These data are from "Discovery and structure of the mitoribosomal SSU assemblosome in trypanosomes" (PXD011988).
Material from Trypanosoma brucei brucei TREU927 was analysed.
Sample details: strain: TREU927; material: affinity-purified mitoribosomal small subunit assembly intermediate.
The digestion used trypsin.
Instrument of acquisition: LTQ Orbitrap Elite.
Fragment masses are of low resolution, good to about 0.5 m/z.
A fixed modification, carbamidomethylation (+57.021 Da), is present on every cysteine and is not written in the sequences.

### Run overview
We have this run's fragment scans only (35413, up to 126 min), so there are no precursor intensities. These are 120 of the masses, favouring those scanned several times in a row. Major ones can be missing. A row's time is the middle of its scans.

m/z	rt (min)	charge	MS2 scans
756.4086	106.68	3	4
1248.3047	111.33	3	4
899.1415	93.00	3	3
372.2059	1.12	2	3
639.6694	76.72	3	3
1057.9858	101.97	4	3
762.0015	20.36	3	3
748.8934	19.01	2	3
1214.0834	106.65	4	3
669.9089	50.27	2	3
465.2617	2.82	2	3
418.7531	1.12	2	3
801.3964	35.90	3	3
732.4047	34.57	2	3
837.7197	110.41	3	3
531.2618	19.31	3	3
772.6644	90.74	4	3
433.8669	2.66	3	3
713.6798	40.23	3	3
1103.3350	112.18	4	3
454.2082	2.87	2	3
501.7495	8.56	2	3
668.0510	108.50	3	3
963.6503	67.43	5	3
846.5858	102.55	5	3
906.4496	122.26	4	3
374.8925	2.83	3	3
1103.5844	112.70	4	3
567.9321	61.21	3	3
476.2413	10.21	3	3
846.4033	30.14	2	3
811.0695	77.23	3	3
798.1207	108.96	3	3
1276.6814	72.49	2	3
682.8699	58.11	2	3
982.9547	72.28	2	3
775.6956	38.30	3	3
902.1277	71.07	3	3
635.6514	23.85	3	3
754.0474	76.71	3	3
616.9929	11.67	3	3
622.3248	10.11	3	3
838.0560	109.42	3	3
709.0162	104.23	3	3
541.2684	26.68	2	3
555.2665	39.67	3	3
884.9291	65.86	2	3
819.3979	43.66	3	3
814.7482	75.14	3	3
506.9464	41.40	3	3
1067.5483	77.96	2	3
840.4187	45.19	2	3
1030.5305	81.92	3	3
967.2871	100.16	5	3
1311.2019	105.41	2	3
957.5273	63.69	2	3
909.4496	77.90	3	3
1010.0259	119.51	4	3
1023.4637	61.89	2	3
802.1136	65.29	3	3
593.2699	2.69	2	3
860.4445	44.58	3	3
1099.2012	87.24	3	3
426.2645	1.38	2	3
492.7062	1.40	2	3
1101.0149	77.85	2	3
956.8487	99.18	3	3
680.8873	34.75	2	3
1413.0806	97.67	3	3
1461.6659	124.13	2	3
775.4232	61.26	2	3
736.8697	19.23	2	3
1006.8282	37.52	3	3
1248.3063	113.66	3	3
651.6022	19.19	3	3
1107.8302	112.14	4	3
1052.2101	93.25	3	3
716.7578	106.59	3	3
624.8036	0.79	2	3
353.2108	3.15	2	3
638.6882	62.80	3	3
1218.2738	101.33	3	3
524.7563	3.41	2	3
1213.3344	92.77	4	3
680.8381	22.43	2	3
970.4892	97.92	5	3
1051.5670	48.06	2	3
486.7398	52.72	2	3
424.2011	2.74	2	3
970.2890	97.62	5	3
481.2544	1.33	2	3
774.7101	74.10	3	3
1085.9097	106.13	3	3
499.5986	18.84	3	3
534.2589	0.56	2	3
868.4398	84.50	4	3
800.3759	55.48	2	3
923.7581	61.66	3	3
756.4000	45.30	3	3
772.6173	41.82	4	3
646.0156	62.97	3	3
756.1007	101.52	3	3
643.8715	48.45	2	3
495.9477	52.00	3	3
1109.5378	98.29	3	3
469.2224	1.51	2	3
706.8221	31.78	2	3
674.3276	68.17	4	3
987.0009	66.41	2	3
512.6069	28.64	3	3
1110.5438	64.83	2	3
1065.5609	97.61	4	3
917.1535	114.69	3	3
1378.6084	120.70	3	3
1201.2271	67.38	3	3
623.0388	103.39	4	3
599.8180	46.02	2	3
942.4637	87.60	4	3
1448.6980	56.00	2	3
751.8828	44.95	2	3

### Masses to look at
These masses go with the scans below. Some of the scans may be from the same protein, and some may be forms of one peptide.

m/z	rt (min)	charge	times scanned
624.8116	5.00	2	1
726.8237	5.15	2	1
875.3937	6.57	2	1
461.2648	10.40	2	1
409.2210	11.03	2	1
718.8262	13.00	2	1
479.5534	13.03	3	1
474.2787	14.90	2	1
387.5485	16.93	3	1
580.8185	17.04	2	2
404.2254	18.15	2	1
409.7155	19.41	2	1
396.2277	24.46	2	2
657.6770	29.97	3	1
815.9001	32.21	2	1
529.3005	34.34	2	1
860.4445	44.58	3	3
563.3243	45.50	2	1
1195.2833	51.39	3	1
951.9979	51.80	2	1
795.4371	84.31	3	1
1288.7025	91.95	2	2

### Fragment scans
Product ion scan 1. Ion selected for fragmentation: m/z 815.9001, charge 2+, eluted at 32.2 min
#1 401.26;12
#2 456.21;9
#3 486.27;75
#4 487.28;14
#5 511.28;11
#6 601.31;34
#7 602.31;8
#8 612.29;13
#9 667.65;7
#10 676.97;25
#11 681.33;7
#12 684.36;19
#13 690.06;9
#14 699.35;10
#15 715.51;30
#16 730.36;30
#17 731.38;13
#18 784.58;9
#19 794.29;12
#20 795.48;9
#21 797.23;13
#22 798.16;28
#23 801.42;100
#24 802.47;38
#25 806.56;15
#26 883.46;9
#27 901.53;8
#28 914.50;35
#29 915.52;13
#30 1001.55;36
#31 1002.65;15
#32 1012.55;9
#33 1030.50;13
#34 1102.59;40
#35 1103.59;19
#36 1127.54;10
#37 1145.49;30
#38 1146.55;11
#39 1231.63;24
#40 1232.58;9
Hits:
1. VGDGAETSIAEDPLTR, probability 0.99
Source protein: Thioredoxin domain-containing protein (Tb04.2L9.1300, Q581Q5)
Identified fragments: 486.27 -> y4; 601.31 -> y5; 730.36 -> y6; 801.42 -> y7; 914.50 -> y8; 1001.55 -> y9; 1102.59 -> y10; 1231.63 -> y11; 901.53 -> b10; 1030.50 -> b11; 1145.49 -> b12; 511.28 -> b6-H2O; 612.29 -> b7-H2O; 699.35 -> b8-H2O; 883.46 -> b10-H2O; 1012.55 -> b11-H2O; 1127.54 -> b12-H2O; 487.28 -> y4 13C; 731.38 -> y6 13C; 802.47 -> y7 13C; 915.52 -> y8 13C; 1002.65 -> y9 13C; 1103.59 -> y10 13C; 1146.55 -> b12 13C; 1232.58 -> y11 13C

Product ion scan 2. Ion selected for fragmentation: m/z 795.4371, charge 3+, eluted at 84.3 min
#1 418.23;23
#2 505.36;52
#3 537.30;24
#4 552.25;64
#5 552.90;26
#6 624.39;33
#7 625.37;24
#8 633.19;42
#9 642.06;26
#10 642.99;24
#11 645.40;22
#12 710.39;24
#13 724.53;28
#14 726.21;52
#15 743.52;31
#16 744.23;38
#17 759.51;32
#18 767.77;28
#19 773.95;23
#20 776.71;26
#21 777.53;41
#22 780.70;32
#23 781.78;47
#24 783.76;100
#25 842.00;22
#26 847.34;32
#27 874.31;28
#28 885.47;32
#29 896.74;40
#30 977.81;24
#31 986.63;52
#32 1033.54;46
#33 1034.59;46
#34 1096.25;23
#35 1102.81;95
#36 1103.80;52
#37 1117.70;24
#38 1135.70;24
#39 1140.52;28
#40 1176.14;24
Hits:
1. KMVNEYGVLTFPTVLIFLDGK, probability 0.45
2. something unlisted, probability 0.55
Source protein: Thioredoxin domain-containing protein (Tb04.2L9.1300, Q581Q5), if the peptide is right
Identified fragments: 1102.81 -> y10; 552.25 -> y10 2+; 1034.59 -> b9; 1135.70 -> b10; 642.06 -> b11 2+; 847.34 -> b15 2+; 1033.54 -> b18 2+; 1103.80 -> y10 13C

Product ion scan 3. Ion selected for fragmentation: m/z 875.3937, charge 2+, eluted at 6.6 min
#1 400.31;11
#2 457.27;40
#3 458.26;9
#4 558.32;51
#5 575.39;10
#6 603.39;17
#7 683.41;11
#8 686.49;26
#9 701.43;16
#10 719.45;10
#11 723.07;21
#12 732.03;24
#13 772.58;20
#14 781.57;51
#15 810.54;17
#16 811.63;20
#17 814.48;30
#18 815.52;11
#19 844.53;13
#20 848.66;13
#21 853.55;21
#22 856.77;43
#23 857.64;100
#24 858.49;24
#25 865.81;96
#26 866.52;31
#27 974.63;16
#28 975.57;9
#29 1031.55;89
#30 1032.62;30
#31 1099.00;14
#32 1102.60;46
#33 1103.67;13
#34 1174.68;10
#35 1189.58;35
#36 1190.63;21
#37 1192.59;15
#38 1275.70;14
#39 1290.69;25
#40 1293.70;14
Hits:
1. STVGDTSAGCQQTGPQR, probability 0.99
Source protein: DUF6787 domain-containing protein (Tb10.61.1290, Q387Y9)
Identified fragments: 400.31 -> y3; 457.27 -> y4; 558.32 -> y5; 686.49 -> y6; 814.48 -> y7; 974.63 -> y8; 1031.55 -> y9; 1102.60 -> y10; 1189.58 -> y11; 1290.69 -> y12; 732.03 -> y14 2+; 781.57 -> y15 2+; 719.45 -> b8; 1192.59 -> b12; 1293.70 -> b13; 723.07 -> y14-H2O 2+; 772.58 -> y15-H2O 2+; 701.43 -> b8-H2O; 866.52 -> p-H2O 2+; 458.26 -> y4 13C; 815.52 -> y7 13C; 975.57 -> y8 13C; 1032.62 -> y9 13C; 1103.67 -> y10 13C; 1190.63 -> y11 13C

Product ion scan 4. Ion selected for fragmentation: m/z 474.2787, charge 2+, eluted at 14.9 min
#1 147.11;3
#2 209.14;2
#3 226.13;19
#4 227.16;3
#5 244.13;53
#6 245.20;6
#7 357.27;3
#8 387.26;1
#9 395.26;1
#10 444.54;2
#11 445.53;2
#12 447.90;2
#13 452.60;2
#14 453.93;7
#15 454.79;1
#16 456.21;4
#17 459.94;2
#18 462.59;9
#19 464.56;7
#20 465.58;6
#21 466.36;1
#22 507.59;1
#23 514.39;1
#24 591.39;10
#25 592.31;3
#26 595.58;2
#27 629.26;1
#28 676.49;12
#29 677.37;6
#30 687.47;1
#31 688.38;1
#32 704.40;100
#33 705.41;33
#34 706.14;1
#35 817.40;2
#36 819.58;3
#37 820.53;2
Hits:
1. RMVGFIPK, probability 0.99
Source protein: Uncharacterized protein (Tb04.2L9.1360, Q581Q0)
Identified fragments: 147.11 -> y1; 244.13 -> y2; 357.27 -> y3; 591.39 -> b5; 704.40 -> b6; 226.13 -> y2-H2O; 676.49 -> a6; 592.31 -> b5 13C; 705.41 -> b6 13C

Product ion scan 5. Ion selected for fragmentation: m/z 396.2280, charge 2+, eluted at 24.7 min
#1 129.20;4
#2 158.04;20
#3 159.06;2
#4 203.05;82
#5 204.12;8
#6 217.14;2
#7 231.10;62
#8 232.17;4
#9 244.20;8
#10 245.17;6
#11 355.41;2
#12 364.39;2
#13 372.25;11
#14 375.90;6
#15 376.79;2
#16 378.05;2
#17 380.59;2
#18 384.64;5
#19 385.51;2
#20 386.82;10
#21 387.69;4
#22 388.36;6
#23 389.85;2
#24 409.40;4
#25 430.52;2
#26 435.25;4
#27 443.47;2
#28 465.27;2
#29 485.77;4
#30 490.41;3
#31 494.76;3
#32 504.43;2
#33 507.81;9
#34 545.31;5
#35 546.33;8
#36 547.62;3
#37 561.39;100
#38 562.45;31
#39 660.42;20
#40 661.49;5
Hits:
1. MVGFIPK, probability 0.99
Source protein: Uncharacterized protein (Tb04.2L9.1360, Q581Q0)
Identified fragments: 244.20 -> y2; 504.43 -> y4; 561.39 -> y5; 660.42 -> y6; 231.10 -> b2; 435.25 -> b4; 129.20 -> y1-H2O; 203.05 -> a2; 562.45 -> y5 13C; 661.49 -> y6 13C

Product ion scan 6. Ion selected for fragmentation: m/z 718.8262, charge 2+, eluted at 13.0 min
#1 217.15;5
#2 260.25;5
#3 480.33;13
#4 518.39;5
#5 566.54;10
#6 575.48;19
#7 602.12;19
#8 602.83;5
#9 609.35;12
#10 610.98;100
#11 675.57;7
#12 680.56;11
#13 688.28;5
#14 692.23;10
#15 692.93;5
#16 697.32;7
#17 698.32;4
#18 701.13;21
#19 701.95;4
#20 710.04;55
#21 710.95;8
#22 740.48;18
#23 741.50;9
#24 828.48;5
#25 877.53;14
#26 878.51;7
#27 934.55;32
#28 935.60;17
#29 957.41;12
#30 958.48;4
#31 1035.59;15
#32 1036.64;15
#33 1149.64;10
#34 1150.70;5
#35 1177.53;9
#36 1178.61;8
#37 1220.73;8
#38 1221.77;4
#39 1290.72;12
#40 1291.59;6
Hits:
1. SEANTGHMEGYLK, probability 0.99
Source protein: Uncharacterized protein (Tb04.2L9.1360, Q581Q0)
Identified fragments: 480.33 -> y4; 609.35 -> y5; 740.48 -> y6; 877.53 -> y7; 934.55 -> y8; 1035.59 -> y9; 518.39 -> y9 2+; 1149.64 -> y10; 575.48 -> y10 2+; 1220.73 -> y11; 610.98 -> y11 2+; 675.57 -> y12 2+; 217.15 -> b2; 697.32 -> b7; 828.48 -> b8; 957.41 -> b9; 1177.53 -> b11; 1290.72 -> b12; 566.54 -> y10-H2O 2+; 602.12 -> y11-H2O 2+; 710.04 -> p-H2O 2+; 741.50 -> y6 13C; 878.51 -> y7 13C; 935.60 -> y8 13C; 958.48 -> b9 13C; 1150.70 -> y10 13C; 1178.61 -> b11 13C; 1221.77 -> y11 13C; 1291.59 -> b12 13C

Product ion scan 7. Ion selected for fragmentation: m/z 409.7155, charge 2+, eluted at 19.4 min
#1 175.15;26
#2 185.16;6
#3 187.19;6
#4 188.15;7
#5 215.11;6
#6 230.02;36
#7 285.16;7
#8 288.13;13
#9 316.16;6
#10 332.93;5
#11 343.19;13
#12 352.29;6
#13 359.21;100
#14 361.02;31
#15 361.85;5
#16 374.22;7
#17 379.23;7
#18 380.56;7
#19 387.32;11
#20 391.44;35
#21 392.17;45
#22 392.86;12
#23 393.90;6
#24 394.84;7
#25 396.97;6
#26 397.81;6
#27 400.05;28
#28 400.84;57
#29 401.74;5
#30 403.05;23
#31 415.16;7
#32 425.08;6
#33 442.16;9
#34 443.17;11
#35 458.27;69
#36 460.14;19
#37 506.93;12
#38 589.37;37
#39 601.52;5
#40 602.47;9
Hits:
1. N(+0.98)NMVALR, probability 0.60
2. NN(+0.98)MVALR, probability 0.35
Source protein: Uncharacterized protein (Tb04.2L9.1360, Q581Q0)
Identified fragments, assuming the first: 175.15 -> y1; 288.13 -> y2; 359.21 -> y3; 458.27 -> y4; 589.37 -> y5; 352.29 -> y6 2+; 230.02 -> b2; 361.02 -> b3; 460.14 -> b4; 442.16 -> b4-H2O; 443.17 -> b4-NH3; 400.84 -> p-H2O 2+; 361.85 -> b3 13C

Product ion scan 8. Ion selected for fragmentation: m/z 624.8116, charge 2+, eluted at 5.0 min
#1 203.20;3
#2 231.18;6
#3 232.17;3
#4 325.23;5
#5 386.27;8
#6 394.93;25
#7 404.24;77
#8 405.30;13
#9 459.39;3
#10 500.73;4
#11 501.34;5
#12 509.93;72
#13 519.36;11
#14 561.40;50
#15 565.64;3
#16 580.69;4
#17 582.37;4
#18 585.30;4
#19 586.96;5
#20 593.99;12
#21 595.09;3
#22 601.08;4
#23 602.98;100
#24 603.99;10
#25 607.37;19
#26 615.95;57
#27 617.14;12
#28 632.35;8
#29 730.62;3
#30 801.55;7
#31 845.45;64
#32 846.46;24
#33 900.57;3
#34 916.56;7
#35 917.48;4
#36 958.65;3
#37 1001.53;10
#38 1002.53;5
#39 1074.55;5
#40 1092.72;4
Hits:
1. TETERLDATGR, probability 0.99
Source protein: Uncharacterized protein (Tb04.2L9.1360, Q581Q0)
Identified fragments: 232.17 -> y2; 404.24 -> y4; 519.36 -> y5; 632.35 -> y6; 394.93 -> y7 2+; 459.39 -> y8 2+; 509.93 -> y9 2+; 231.18 -> b2; 845.45 -> b7; 916.56 -> b8; 1074.55 -> b10; 386.27 -> y4-H2O; 900.57 -> y8-NH3; 1001.53 -> y9-NH3; 203.20 -> a2; 615.95 -> p-H2O 2+; 405.30 -> y4 13C; 846.46 -> b7 13C; 1002.53 -> y9-NH3 13C

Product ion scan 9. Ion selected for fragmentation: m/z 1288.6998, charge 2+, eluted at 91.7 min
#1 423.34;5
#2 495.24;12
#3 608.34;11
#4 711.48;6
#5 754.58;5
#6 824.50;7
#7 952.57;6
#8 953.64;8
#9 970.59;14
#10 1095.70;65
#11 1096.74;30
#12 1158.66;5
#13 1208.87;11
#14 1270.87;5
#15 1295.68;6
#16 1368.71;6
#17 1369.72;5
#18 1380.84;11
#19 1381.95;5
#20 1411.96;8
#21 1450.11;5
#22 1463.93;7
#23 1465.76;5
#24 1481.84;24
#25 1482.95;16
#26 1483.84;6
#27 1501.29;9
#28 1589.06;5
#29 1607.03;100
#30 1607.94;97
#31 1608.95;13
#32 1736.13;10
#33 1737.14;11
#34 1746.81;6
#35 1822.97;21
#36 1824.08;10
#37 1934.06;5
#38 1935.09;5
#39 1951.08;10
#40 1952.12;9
Hits: no peptide assigned

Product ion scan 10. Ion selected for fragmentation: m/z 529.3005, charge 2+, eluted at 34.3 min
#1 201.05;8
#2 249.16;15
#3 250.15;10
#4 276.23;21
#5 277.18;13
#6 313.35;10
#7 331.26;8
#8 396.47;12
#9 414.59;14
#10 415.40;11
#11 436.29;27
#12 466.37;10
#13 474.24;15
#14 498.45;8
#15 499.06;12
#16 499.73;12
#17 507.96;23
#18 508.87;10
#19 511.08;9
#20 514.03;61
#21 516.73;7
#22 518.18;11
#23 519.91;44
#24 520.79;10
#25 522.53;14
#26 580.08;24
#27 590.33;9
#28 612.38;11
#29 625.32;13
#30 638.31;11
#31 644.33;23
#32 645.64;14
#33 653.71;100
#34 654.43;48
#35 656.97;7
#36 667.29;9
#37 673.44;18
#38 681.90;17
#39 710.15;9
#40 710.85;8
Hits:
1. MGRTNIPLR, probability 0.45
2. something unlisted, probability 0.55
Source protein: Transmembrane protein (TB927.1.1950, Q4GZ24), if the peptide is right
Identified fragments: 498.45 -> y4; 612.38 -> y5; 673.44 -> b6; 519.91 -> p-H2O 2+

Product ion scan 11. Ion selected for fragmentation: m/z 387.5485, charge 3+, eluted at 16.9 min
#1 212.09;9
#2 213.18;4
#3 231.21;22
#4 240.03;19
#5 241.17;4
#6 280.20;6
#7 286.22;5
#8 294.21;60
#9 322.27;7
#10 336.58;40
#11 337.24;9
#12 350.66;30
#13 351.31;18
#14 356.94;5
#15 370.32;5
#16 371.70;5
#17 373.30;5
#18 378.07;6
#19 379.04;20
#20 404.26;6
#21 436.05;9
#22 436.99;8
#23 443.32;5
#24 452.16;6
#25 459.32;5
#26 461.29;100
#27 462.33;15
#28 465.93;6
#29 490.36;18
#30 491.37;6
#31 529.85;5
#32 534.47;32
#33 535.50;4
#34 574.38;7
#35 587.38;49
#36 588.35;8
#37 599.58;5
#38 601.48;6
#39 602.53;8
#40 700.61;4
Hits:
1. KVDFPIGGAEK, probability 0.99
Source protein: Uncharacterized protein (Tb04.2L9.1360, Q581Q0)
Identified fragments: 404.26 -> y4; 461.29 -> y5; 231.21 -> y5 2+; 574.38 -> y6; 336.58 -> y7 2+; 490.36 -> b4; 587.38 -> b5; 294.21 -> b5 2+; 350.66 -> b6 2+; 491.37 -> b4 13C; 588.35 -> b5 13C

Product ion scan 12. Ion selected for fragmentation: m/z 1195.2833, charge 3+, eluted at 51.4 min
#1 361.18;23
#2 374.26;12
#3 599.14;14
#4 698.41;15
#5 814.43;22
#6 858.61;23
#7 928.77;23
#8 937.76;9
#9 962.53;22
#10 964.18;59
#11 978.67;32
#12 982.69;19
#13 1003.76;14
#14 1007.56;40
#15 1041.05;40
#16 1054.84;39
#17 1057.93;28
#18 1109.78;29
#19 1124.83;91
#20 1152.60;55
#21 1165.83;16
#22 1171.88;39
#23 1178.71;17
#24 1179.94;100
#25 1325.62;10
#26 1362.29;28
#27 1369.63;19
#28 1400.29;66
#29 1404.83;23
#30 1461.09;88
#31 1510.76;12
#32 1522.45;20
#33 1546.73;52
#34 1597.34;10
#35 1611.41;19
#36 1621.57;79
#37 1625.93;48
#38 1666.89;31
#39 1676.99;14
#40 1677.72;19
Hits: none found

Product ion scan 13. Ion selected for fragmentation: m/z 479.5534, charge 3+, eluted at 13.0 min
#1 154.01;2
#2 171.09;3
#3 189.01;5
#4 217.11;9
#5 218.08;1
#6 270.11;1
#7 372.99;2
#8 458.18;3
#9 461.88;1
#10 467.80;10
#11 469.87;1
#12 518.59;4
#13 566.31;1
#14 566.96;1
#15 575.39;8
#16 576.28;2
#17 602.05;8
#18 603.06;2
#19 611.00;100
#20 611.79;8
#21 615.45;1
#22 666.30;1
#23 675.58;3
Same neutral mass as scan 6, at another charge and at about the same time. The peaks in common include that scan's b2, y9 2+, y10 2+, y11 2+ and y12 2+.
Hits:
1. SEANTGHMEGYLK, probability 0.90
Source protein: Uncharacterized protein (Tb04.2L9.1360, Q581Q0)
Identified fragments: 467.80 -> y8 2+; 518.59 -> y9 2+; 575.39 -> y10 2+; 611.00 -> y11 2+; 675.58 -> y12 2+; 217.11 -> b2; 602.05 -> y11-H2O 2+; 189.01 -> a2

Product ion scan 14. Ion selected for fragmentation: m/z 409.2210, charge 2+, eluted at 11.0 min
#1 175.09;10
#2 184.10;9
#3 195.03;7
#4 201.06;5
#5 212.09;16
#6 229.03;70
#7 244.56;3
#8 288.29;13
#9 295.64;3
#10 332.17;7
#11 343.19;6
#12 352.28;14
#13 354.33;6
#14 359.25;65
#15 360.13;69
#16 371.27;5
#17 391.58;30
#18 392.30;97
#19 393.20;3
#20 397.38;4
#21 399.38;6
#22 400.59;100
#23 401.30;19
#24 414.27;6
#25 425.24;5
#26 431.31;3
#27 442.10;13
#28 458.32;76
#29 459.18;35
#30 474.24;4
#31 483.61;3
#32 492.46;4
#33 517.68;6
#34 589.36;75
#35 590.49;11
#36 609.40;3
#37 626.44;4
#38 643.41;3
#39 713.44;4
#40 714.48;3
Hits:
1. NNMVALR, probability 0.99
Source protein: Uncharacterized protein (Tb04.2L9.1360, Q581Q0)
Identified fragments: 175.09 -> y1; 288.29 -> y2; 359.25 -> y3; 458.32 -> y4; 589.36 -> y5; 352.28 -> y6 2+; 229.03 -> b2; 360.13 -> b3; 643.41 -> b6; 212.09 -> b2-NH3; 343.19 -> b3-NH3; 442.10 -> b4-NH3; 201.06 -> a2; 332.17 -> a3; 400.59 -> p-H2O 2+; 590.49 -> y5 13C

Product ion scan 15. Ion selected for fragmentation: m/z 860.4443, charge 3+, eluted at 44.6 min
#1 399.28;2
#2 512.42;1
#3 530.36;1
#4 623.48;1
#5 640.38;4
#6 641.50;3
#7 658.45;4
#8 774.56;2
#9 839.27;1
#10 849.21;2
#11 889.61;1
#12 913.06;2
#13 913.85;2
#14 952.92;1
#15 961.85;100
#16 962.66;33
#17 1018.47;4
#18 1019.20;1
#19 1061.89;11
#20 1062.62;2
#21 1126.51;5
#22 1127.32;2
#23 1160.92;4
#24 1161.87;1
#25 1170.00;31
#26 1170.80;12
Hits: unidentified

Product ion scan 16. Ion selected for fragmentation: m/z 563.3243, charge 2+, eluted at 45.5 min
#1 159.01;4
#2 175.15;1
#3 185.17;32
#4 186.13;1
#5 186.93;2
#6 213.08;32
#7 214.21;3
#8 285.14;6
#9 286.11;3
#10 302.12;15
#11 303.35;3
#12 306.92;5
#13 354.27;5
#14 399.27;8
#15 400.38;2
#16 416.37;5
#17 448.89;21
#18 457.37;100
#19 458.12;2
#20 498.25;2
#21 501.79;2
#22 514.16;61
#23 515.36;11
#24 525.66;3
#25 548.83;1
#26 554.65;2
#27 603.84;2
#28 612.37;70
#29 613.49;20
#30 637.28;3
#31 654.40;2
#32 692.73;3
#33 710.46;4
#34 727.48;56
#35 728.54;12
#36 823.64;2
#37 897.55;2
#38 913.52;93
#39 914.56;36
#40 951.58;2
Hits:
1. VLWDPVLQR, probability 0.99
Source protein: Uncharacterized protein (Tb04.2L9.1360, Q581Q0)
Identified fragments: 175.15 -> y1; 416.37 -> y3; 515.36 -> y4; 612.37 -> y5; 306.92 -> y5 2+; 727.48 -> y6; 913.52 -> y7; 457.37 -> y7 2+; 213.08 -> b2; 399.27 -> b3; 710.46 -> b6; 951.58 -> b8; 285.14 -> y2-H2O; 185.17 -> a2; 514.16 -> b4 or y8 2+; 159.01 -> imm W; 400.38 -> b3 13C; 613.49 -> y5 13C; 728.54 -> y6 13C; 914.56 -> y7 13C

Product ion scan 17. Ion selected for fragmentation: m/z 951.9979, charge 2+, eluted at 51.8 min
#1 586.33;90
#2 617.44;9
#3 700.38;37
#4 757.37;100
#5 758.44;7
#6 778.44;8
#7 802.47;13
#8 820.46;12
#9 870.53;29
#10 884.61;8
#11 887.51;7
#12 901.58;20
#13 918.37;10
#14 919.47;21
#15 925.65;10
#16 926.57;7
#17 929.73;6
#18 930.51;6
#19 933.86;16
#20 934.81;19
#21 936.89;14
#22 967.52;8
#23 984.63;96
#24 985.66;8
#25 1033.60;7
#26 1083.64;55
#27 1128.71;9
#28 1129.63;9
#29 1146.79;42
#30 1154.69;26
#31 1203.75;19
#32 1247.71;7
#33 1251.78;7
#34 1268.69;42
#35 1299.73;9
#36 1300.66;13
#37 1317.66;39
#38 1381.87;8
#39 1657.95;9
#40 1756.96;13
Hits:
1. SFISSINAVNLGNPNEVK, probability 0.99
Source protein: Thioredoxin domain-containing protein (Tb04.2L9.1300, Q581Q5)
Identified fragments: 586.33 -> y5; 700.38 -> y6; 757.37 -> y7; 870.53 -> y8; 984.63 -> y9; 1083.64 -> y10; 1154.69 -> y11; 1268.69 -> y12; 1381.87 -> y13; 778.44 -> y15 2+; 820.46 -> b8; 919.47 -> b9; 1033.60 -> b10; 1146.79 -> b11; 1203.75 -> b12; 1317.66 -> b13; 1657.95 -> b16; 1756.96 -> b17; 967.52 -> y9-NH3; 1251.78 -> y12-NH3; 617.44 -> b6-H2O; 802.47 -> b8-H2O; 901.58 -> b9-H2O; 1128.71 -> b11-H2O; 1299.73 -> b13-H2O; 1300.66 -> b13-NH3; 758.44 -> y7 13C; 985.66 -> y9 13C

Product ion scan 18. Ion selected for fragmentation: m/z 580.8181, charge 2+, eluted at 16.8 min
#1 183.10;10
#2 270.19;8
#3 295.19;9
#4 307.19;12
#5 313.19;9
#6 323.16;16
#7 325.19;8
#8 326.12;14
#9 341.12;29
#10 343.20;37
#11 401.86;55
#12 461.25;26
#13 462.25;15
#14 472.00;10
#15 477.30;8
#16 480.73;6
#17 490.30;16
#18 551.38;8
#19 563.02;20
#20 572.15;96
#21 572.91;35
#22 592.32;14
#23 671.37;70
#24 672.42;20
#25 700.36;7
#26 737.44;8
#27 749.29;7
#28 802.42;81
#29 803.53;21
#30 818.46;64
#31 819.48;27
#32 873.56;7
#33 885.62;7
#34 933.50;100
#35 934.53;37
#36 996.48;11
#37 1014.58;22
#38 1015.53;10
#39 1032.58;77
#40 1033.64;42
Hits:
1. KVDFPIGGAEK, probability 0.99
Source protein: Uncharacterized protein (Tb04.2L9.1360, Q581Q0)
Identified fragments: 461.25 -> y5; 671.37 -> y7; 818.46 -> y8; 933.50 -> y9; 1032.58 -> y10; 343.20 -> b3; 490.30 -> b4; 700.36 -> b6; 885.62 -> b9; 1014.58 -> b10; 325.19 -> b3-H2O; 326.12 -> b3-NH3; 996.48 -> b10-H2O; 572.15 -> p-H2O 2+; 672.42 -> y7 13C; 819.48 -> y8 13C; 934.53 -> y9 13C; 1033.64 -> y10 13C

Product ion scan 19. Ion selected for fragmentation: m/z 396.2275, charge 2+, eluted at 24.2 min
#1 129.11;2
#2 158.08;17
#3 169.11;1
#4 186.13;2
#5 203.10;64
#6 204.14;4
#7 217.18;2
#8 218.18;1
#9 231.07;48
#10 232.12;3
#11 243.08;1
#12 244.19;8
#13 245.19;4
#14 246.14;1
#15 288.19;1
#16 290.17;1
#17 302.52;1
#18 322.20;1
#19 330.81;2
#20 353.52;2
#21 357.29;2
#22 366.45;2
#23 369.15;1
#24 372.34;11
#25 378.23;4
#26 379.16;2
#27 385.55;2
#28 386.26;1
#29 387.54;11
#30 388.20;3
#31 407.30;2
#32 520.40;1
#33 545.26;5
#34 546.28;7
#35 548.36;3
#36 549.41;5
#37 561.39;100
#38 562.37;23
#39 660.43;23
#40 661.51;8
The same precursor as scan 5. Recurring here: that scan's b2, y2, y5 and y6.
Hits:
1. MVGFIPK, probability 0.99
Source protein: Uncharacterized protein (Tb04.2L9.1360, Q581Q0)
Identified fragments: 244.19 -> y2; 357.29 -> y3; 561.39 -> y5; 660.43 -> y6; 231.07 -> b2; 548.36 -> b5; 203.10 -> a2; 387.54 -> p-H2O 2+; 562.37 -> y5 13C; 661.51 -> y6 13C

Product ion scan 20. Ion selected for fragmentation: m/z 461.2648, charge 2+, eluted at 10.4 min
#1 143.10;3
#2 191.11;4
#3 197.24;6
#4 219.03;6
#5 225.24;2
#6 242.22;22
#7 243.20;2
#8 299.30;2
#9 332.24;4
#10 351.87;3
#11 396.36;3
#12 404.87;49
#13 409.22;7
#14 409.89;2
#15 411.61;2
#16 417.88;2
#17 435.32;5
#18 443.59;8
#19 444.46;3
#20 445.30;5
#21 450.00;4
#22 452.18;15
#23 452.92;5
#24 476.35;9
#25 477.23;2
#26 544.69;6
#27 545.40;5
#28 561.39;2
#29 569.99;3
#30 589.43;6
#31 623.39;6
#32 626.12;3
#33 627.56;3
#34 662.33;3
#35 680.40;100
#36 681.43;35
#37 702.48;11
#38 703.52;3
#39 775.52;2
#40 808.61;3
Hits:
1. IKGPFMTK, probability 0.99
Source protein: Uncharacterized protein (Tb04.2L9.1360, Q581Q0)
Identified fragments: 623.39 -> y5; 680.40 -> y6; 808.61 -> y7; 404.87 -> y7 2+; 242.22 -> b2; 299.30 -> b3; 396.36 -> b4; 775.52 -> b7; 662.33 -> y6-H2O; 225.24 -> b2-NH3; 452.18 -> p-H2O 2+; 681.43 -> y6 13C

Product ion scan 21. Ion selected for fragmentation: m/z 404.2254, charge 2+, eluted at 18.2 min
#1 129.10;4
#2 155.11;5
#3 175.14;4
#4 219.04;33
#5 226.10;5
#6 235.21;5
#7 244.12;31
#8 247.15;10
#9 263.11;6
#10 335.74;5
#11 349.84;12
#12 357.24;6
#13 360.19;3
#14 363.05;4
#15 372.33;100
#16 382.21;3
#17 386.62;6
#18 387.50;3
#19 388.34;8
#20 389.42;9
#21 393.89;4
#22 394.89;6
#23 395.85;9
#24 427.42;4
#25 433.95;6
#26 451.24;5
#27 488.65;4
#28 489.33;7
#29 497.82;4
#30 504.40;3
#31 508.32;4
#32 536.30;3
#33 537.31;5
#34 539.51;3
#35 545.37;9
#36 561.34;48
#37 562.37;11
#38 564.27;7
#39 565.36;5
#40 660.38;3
Relative to scan 5, the neutral mass is about 15.99 Da heavier. The peaks in common include scan 5's y2, y4, y5 and y6. Shifted by that mass: that scan's b2 to 247.15, b4 to 451.24.
Hits:
1. M(+15.99)VGFIPK, probability 0.99
Source protein: Uncharacterized protein (Tb04.2L9.1360, Q581Q0)
Identified fragments: 244.12 -> y2; 357.24 -> y3; 504.40 -> y4; 561.34 -> y5; 660.38 -> y6; 247.15 -> b2; 451.24 -> b4; 564.27 -> b5; 129.10 -> y1-H2O; 226.10 -> y2-H2O; 219.04 -> a2; 536.30 -> a5; 562.37 -> y5 13C

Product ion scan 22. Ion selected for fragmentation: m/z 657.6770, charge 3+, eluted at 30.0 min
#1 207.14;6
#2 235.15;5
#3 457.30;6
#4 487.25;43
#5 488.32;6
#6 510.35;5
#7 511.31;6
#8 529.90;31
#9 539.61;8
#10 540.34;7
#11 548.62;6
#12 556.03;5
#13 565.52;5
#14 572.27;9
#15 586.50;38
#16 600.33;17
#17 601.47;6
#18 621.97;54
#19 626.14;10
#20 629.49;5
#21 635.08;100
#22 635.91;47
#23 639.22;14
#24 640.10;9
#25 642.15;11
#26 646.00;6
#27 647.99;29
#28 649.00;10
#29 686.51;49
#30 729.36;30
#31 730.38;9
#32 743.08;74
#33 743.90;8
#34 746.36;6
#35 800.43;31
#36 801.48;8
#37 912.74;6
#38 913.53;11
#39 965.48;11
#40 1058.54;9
Hits:
1. ISRPPASGYEIAELPNEK, probability 0.90
Source protein: Thioredoxin domain-containing protein (Tb04.2L9.1300, Q581Q5)
Identified fragments: 487.25 -> y4; 600.33 -> y5; 729.36 -> y6; 800.43 -> y7; 913.53 -> y8; 457.30 -> y8 2+; 1058.54 -> b10; 529.90 -> b10 2+; 586.50 -> b11 2+; 621.97 -> b12 2+; 686.51 -> b13 2+; 743.08 -> b14 2+; 488.32 -> y4 13C; 601.47 -> y5 13C; 730.38 -> y6 13C; 801.48 -> y7 13C

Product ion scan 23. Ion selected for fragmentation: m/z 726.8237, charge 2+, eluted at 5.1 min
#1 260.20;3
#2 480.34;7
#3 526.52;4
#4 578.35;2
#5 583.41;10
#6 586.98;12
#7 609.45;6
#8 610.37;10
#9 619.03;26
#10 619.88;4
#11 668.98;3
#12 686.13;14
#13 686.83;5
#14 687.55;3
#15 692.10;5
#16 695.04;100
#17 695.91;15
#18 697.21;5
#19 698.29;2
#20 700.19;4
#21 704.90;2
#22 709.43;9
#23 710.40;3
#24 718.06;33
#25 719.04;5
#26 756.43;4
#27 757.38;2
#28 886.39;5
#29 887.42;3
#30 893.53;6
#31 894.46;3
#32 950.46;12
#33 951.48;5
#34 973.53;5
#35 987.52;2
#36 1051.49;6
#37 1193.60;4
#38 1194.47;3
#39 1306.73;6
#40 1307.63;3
Compared with scan 13, this peptide measures about 15.99 Da heavier. Shifted by that mass, divided by the ion's charge: scan 13's y9 2+ to 526.52, y10 2+ to 583.41, y11 2+ to 619.03.
Hits:
1. SEANTGHM(+15.99)EGYLK, probability 0.99
Source protein: Uncharacterized protein (Tb04.2L9.1360, Q581Q0)
Identified fragments: 480.34 -> y4; 609.45 -> y5; 756.43 -> y6; 893.53 -> y7; 950.46 -> y8; 1051.49 -> y9; 526.52 -> y9 2+; 583.41 -> y10 2+; 619.03 -> y11 2+; 697.21 -> b7; 973.53 -> b9; 1193.60 -> b11; 1306.73 -> b12; 718.06 -> p-H2O 2+; 698.29 -> b7 13C; 757.38 -> y6 13C; 894.46 -> y7 13C; 951.48 -> y8 13C; 1194.47 -> b11 13C; 1307.63 -> b12 13C

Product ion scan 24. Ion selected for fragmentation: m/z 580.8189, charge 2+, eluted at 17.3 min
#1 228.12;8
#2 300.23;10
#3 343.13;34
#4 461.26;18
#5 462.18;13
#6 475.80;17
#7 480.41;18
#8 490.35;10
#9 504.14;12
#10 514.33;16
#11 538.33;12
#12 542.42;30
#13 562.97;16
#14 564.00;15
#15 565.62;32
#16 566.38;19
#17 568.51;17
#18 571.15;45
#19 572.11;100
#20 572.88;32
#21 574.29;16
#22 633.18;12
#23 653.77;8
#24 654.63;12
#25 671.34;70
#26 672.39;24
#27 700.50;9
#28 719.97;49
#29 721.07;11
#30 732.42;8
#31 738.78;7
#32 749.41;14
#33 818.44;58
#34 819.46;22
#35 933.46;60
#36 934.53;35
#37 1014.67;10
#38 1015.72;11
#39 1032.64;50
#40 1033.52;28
Same neutral mass as scan 11, in a different charge state and at about the same time. Shared peaks include scan 11's b4, y5 and y6.
Hits:
1. KVDFPIGGAEK, probability 0.99
Source protein: Uncharacterized protein (Tb04.2L9.1360, Q581Q0)
Identified fragments: 461.26 -> y5; 574.29 -> y6; 671.34 -> y7; 818.44 -> y8; 933.46 -> y9; 1032.64 -> y10; 228.12 -> b2; 343.13 -> b3; 490.35 -> b4; 700.50 -> b6; 572.11 -> p-H2O 2+; 672.39 -> y7 13C; 819.46 -> y8 13C; 934.53 -> y9 13C; 1033.52 -> y10 13C

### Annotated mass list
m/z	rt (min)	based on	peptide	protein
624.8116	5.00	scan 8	TETERLDATGR	Uncharacterized protein (Q581Q0)
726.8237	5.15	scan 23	SEANTGHM(+15.99)EGYLK	Uncharacterized protein (Q581Q0)
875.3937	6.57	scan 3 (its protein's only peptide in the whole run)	STVGDTSAGCQQTGPQR	DUF6787 domain-containing protein (Q387Y9) (rests on one peptide)
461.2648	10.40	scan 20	IKGPFMTK	Uncharacterized protein (Q581Q0)
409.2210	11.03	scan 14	NNMVALR	Uncharacterized protein (Q581Q0)
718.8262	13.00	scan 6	SEANTGHMEGYLK	Uncharacterized protein (Q581Q0)
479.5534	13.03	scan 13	SEANTGHMEGYLK	Uncharacterized protein (Q581Q0)
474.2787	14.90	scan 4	RMVGFIPK	Uncharacterized protein (Q581Q0)
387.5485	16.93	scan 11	KVDFPIGGAEK	Uncharacterized protein (Q581Q0)
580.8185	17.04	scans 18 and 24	KVDFPIGGAEK	Uncharacterized protein (Q581Q0)
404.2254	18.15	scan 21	M(+15.99)VGFIPK	Uncharacterized protein (Q581Q0)
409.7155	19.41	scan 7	N(+0.98)NMVALR (site uncertain)	Uncharacterized protein (Q581Q0)
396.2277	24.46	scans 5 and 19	MVGFIPK	Uncharacterized protein (Q581Q0)
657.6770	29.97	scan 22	ISRPPASGYEIAELPNEK	Thioredoxin domain-containing protein (Q581Q5)
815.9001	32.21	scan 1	VGDGAETSIAEDPLTR	Thioredoxin domain-containing protein (Q581Q5)
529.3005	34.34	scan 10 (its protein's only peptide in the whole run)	MGRTNIPLR (only a guess)	Transmembrane protein (Q4GZ24), if the peptide is right (rests on one peptide)
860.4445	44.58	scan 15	unlabelled	-
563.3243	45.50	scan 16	VLWDPVLQR	Uncharacterized protein (Q581Q0)
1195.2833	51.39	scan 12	unlabelled	-
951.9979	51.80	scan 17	SFISSINAVNLGNPNEVK	Thioredoxin domain-containing protein (Q581Q5)
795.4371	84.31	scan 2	KMVNEYGVLTFPTVLIFLDGK (only a guess)	Thioredoxin domain-containing protein (Q581Q5), if the peptide is right
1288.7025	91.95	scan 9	unlabelled	-

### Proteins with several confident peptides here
- Scans 1, 17 and 22: 3 peptides of Thioredoxin domain-containing protein (Tb04.2L9.1300, Q581Q5). These scans cover residues 17-34 and 61-94 of its 157 residues. Scan 2 may belong here too.
- Scans 4, 5, 6, 7, 8, 11, 13, 14, 16, 18, 19, 20, 21, 23 and 24: 8 peptides of Uncharacterized protein (Tb04.2L9.1360, Q581Q0). These scans cover residues 20-27, 35-65, 70-78, 87-94 and 100-110 of its 114 residues.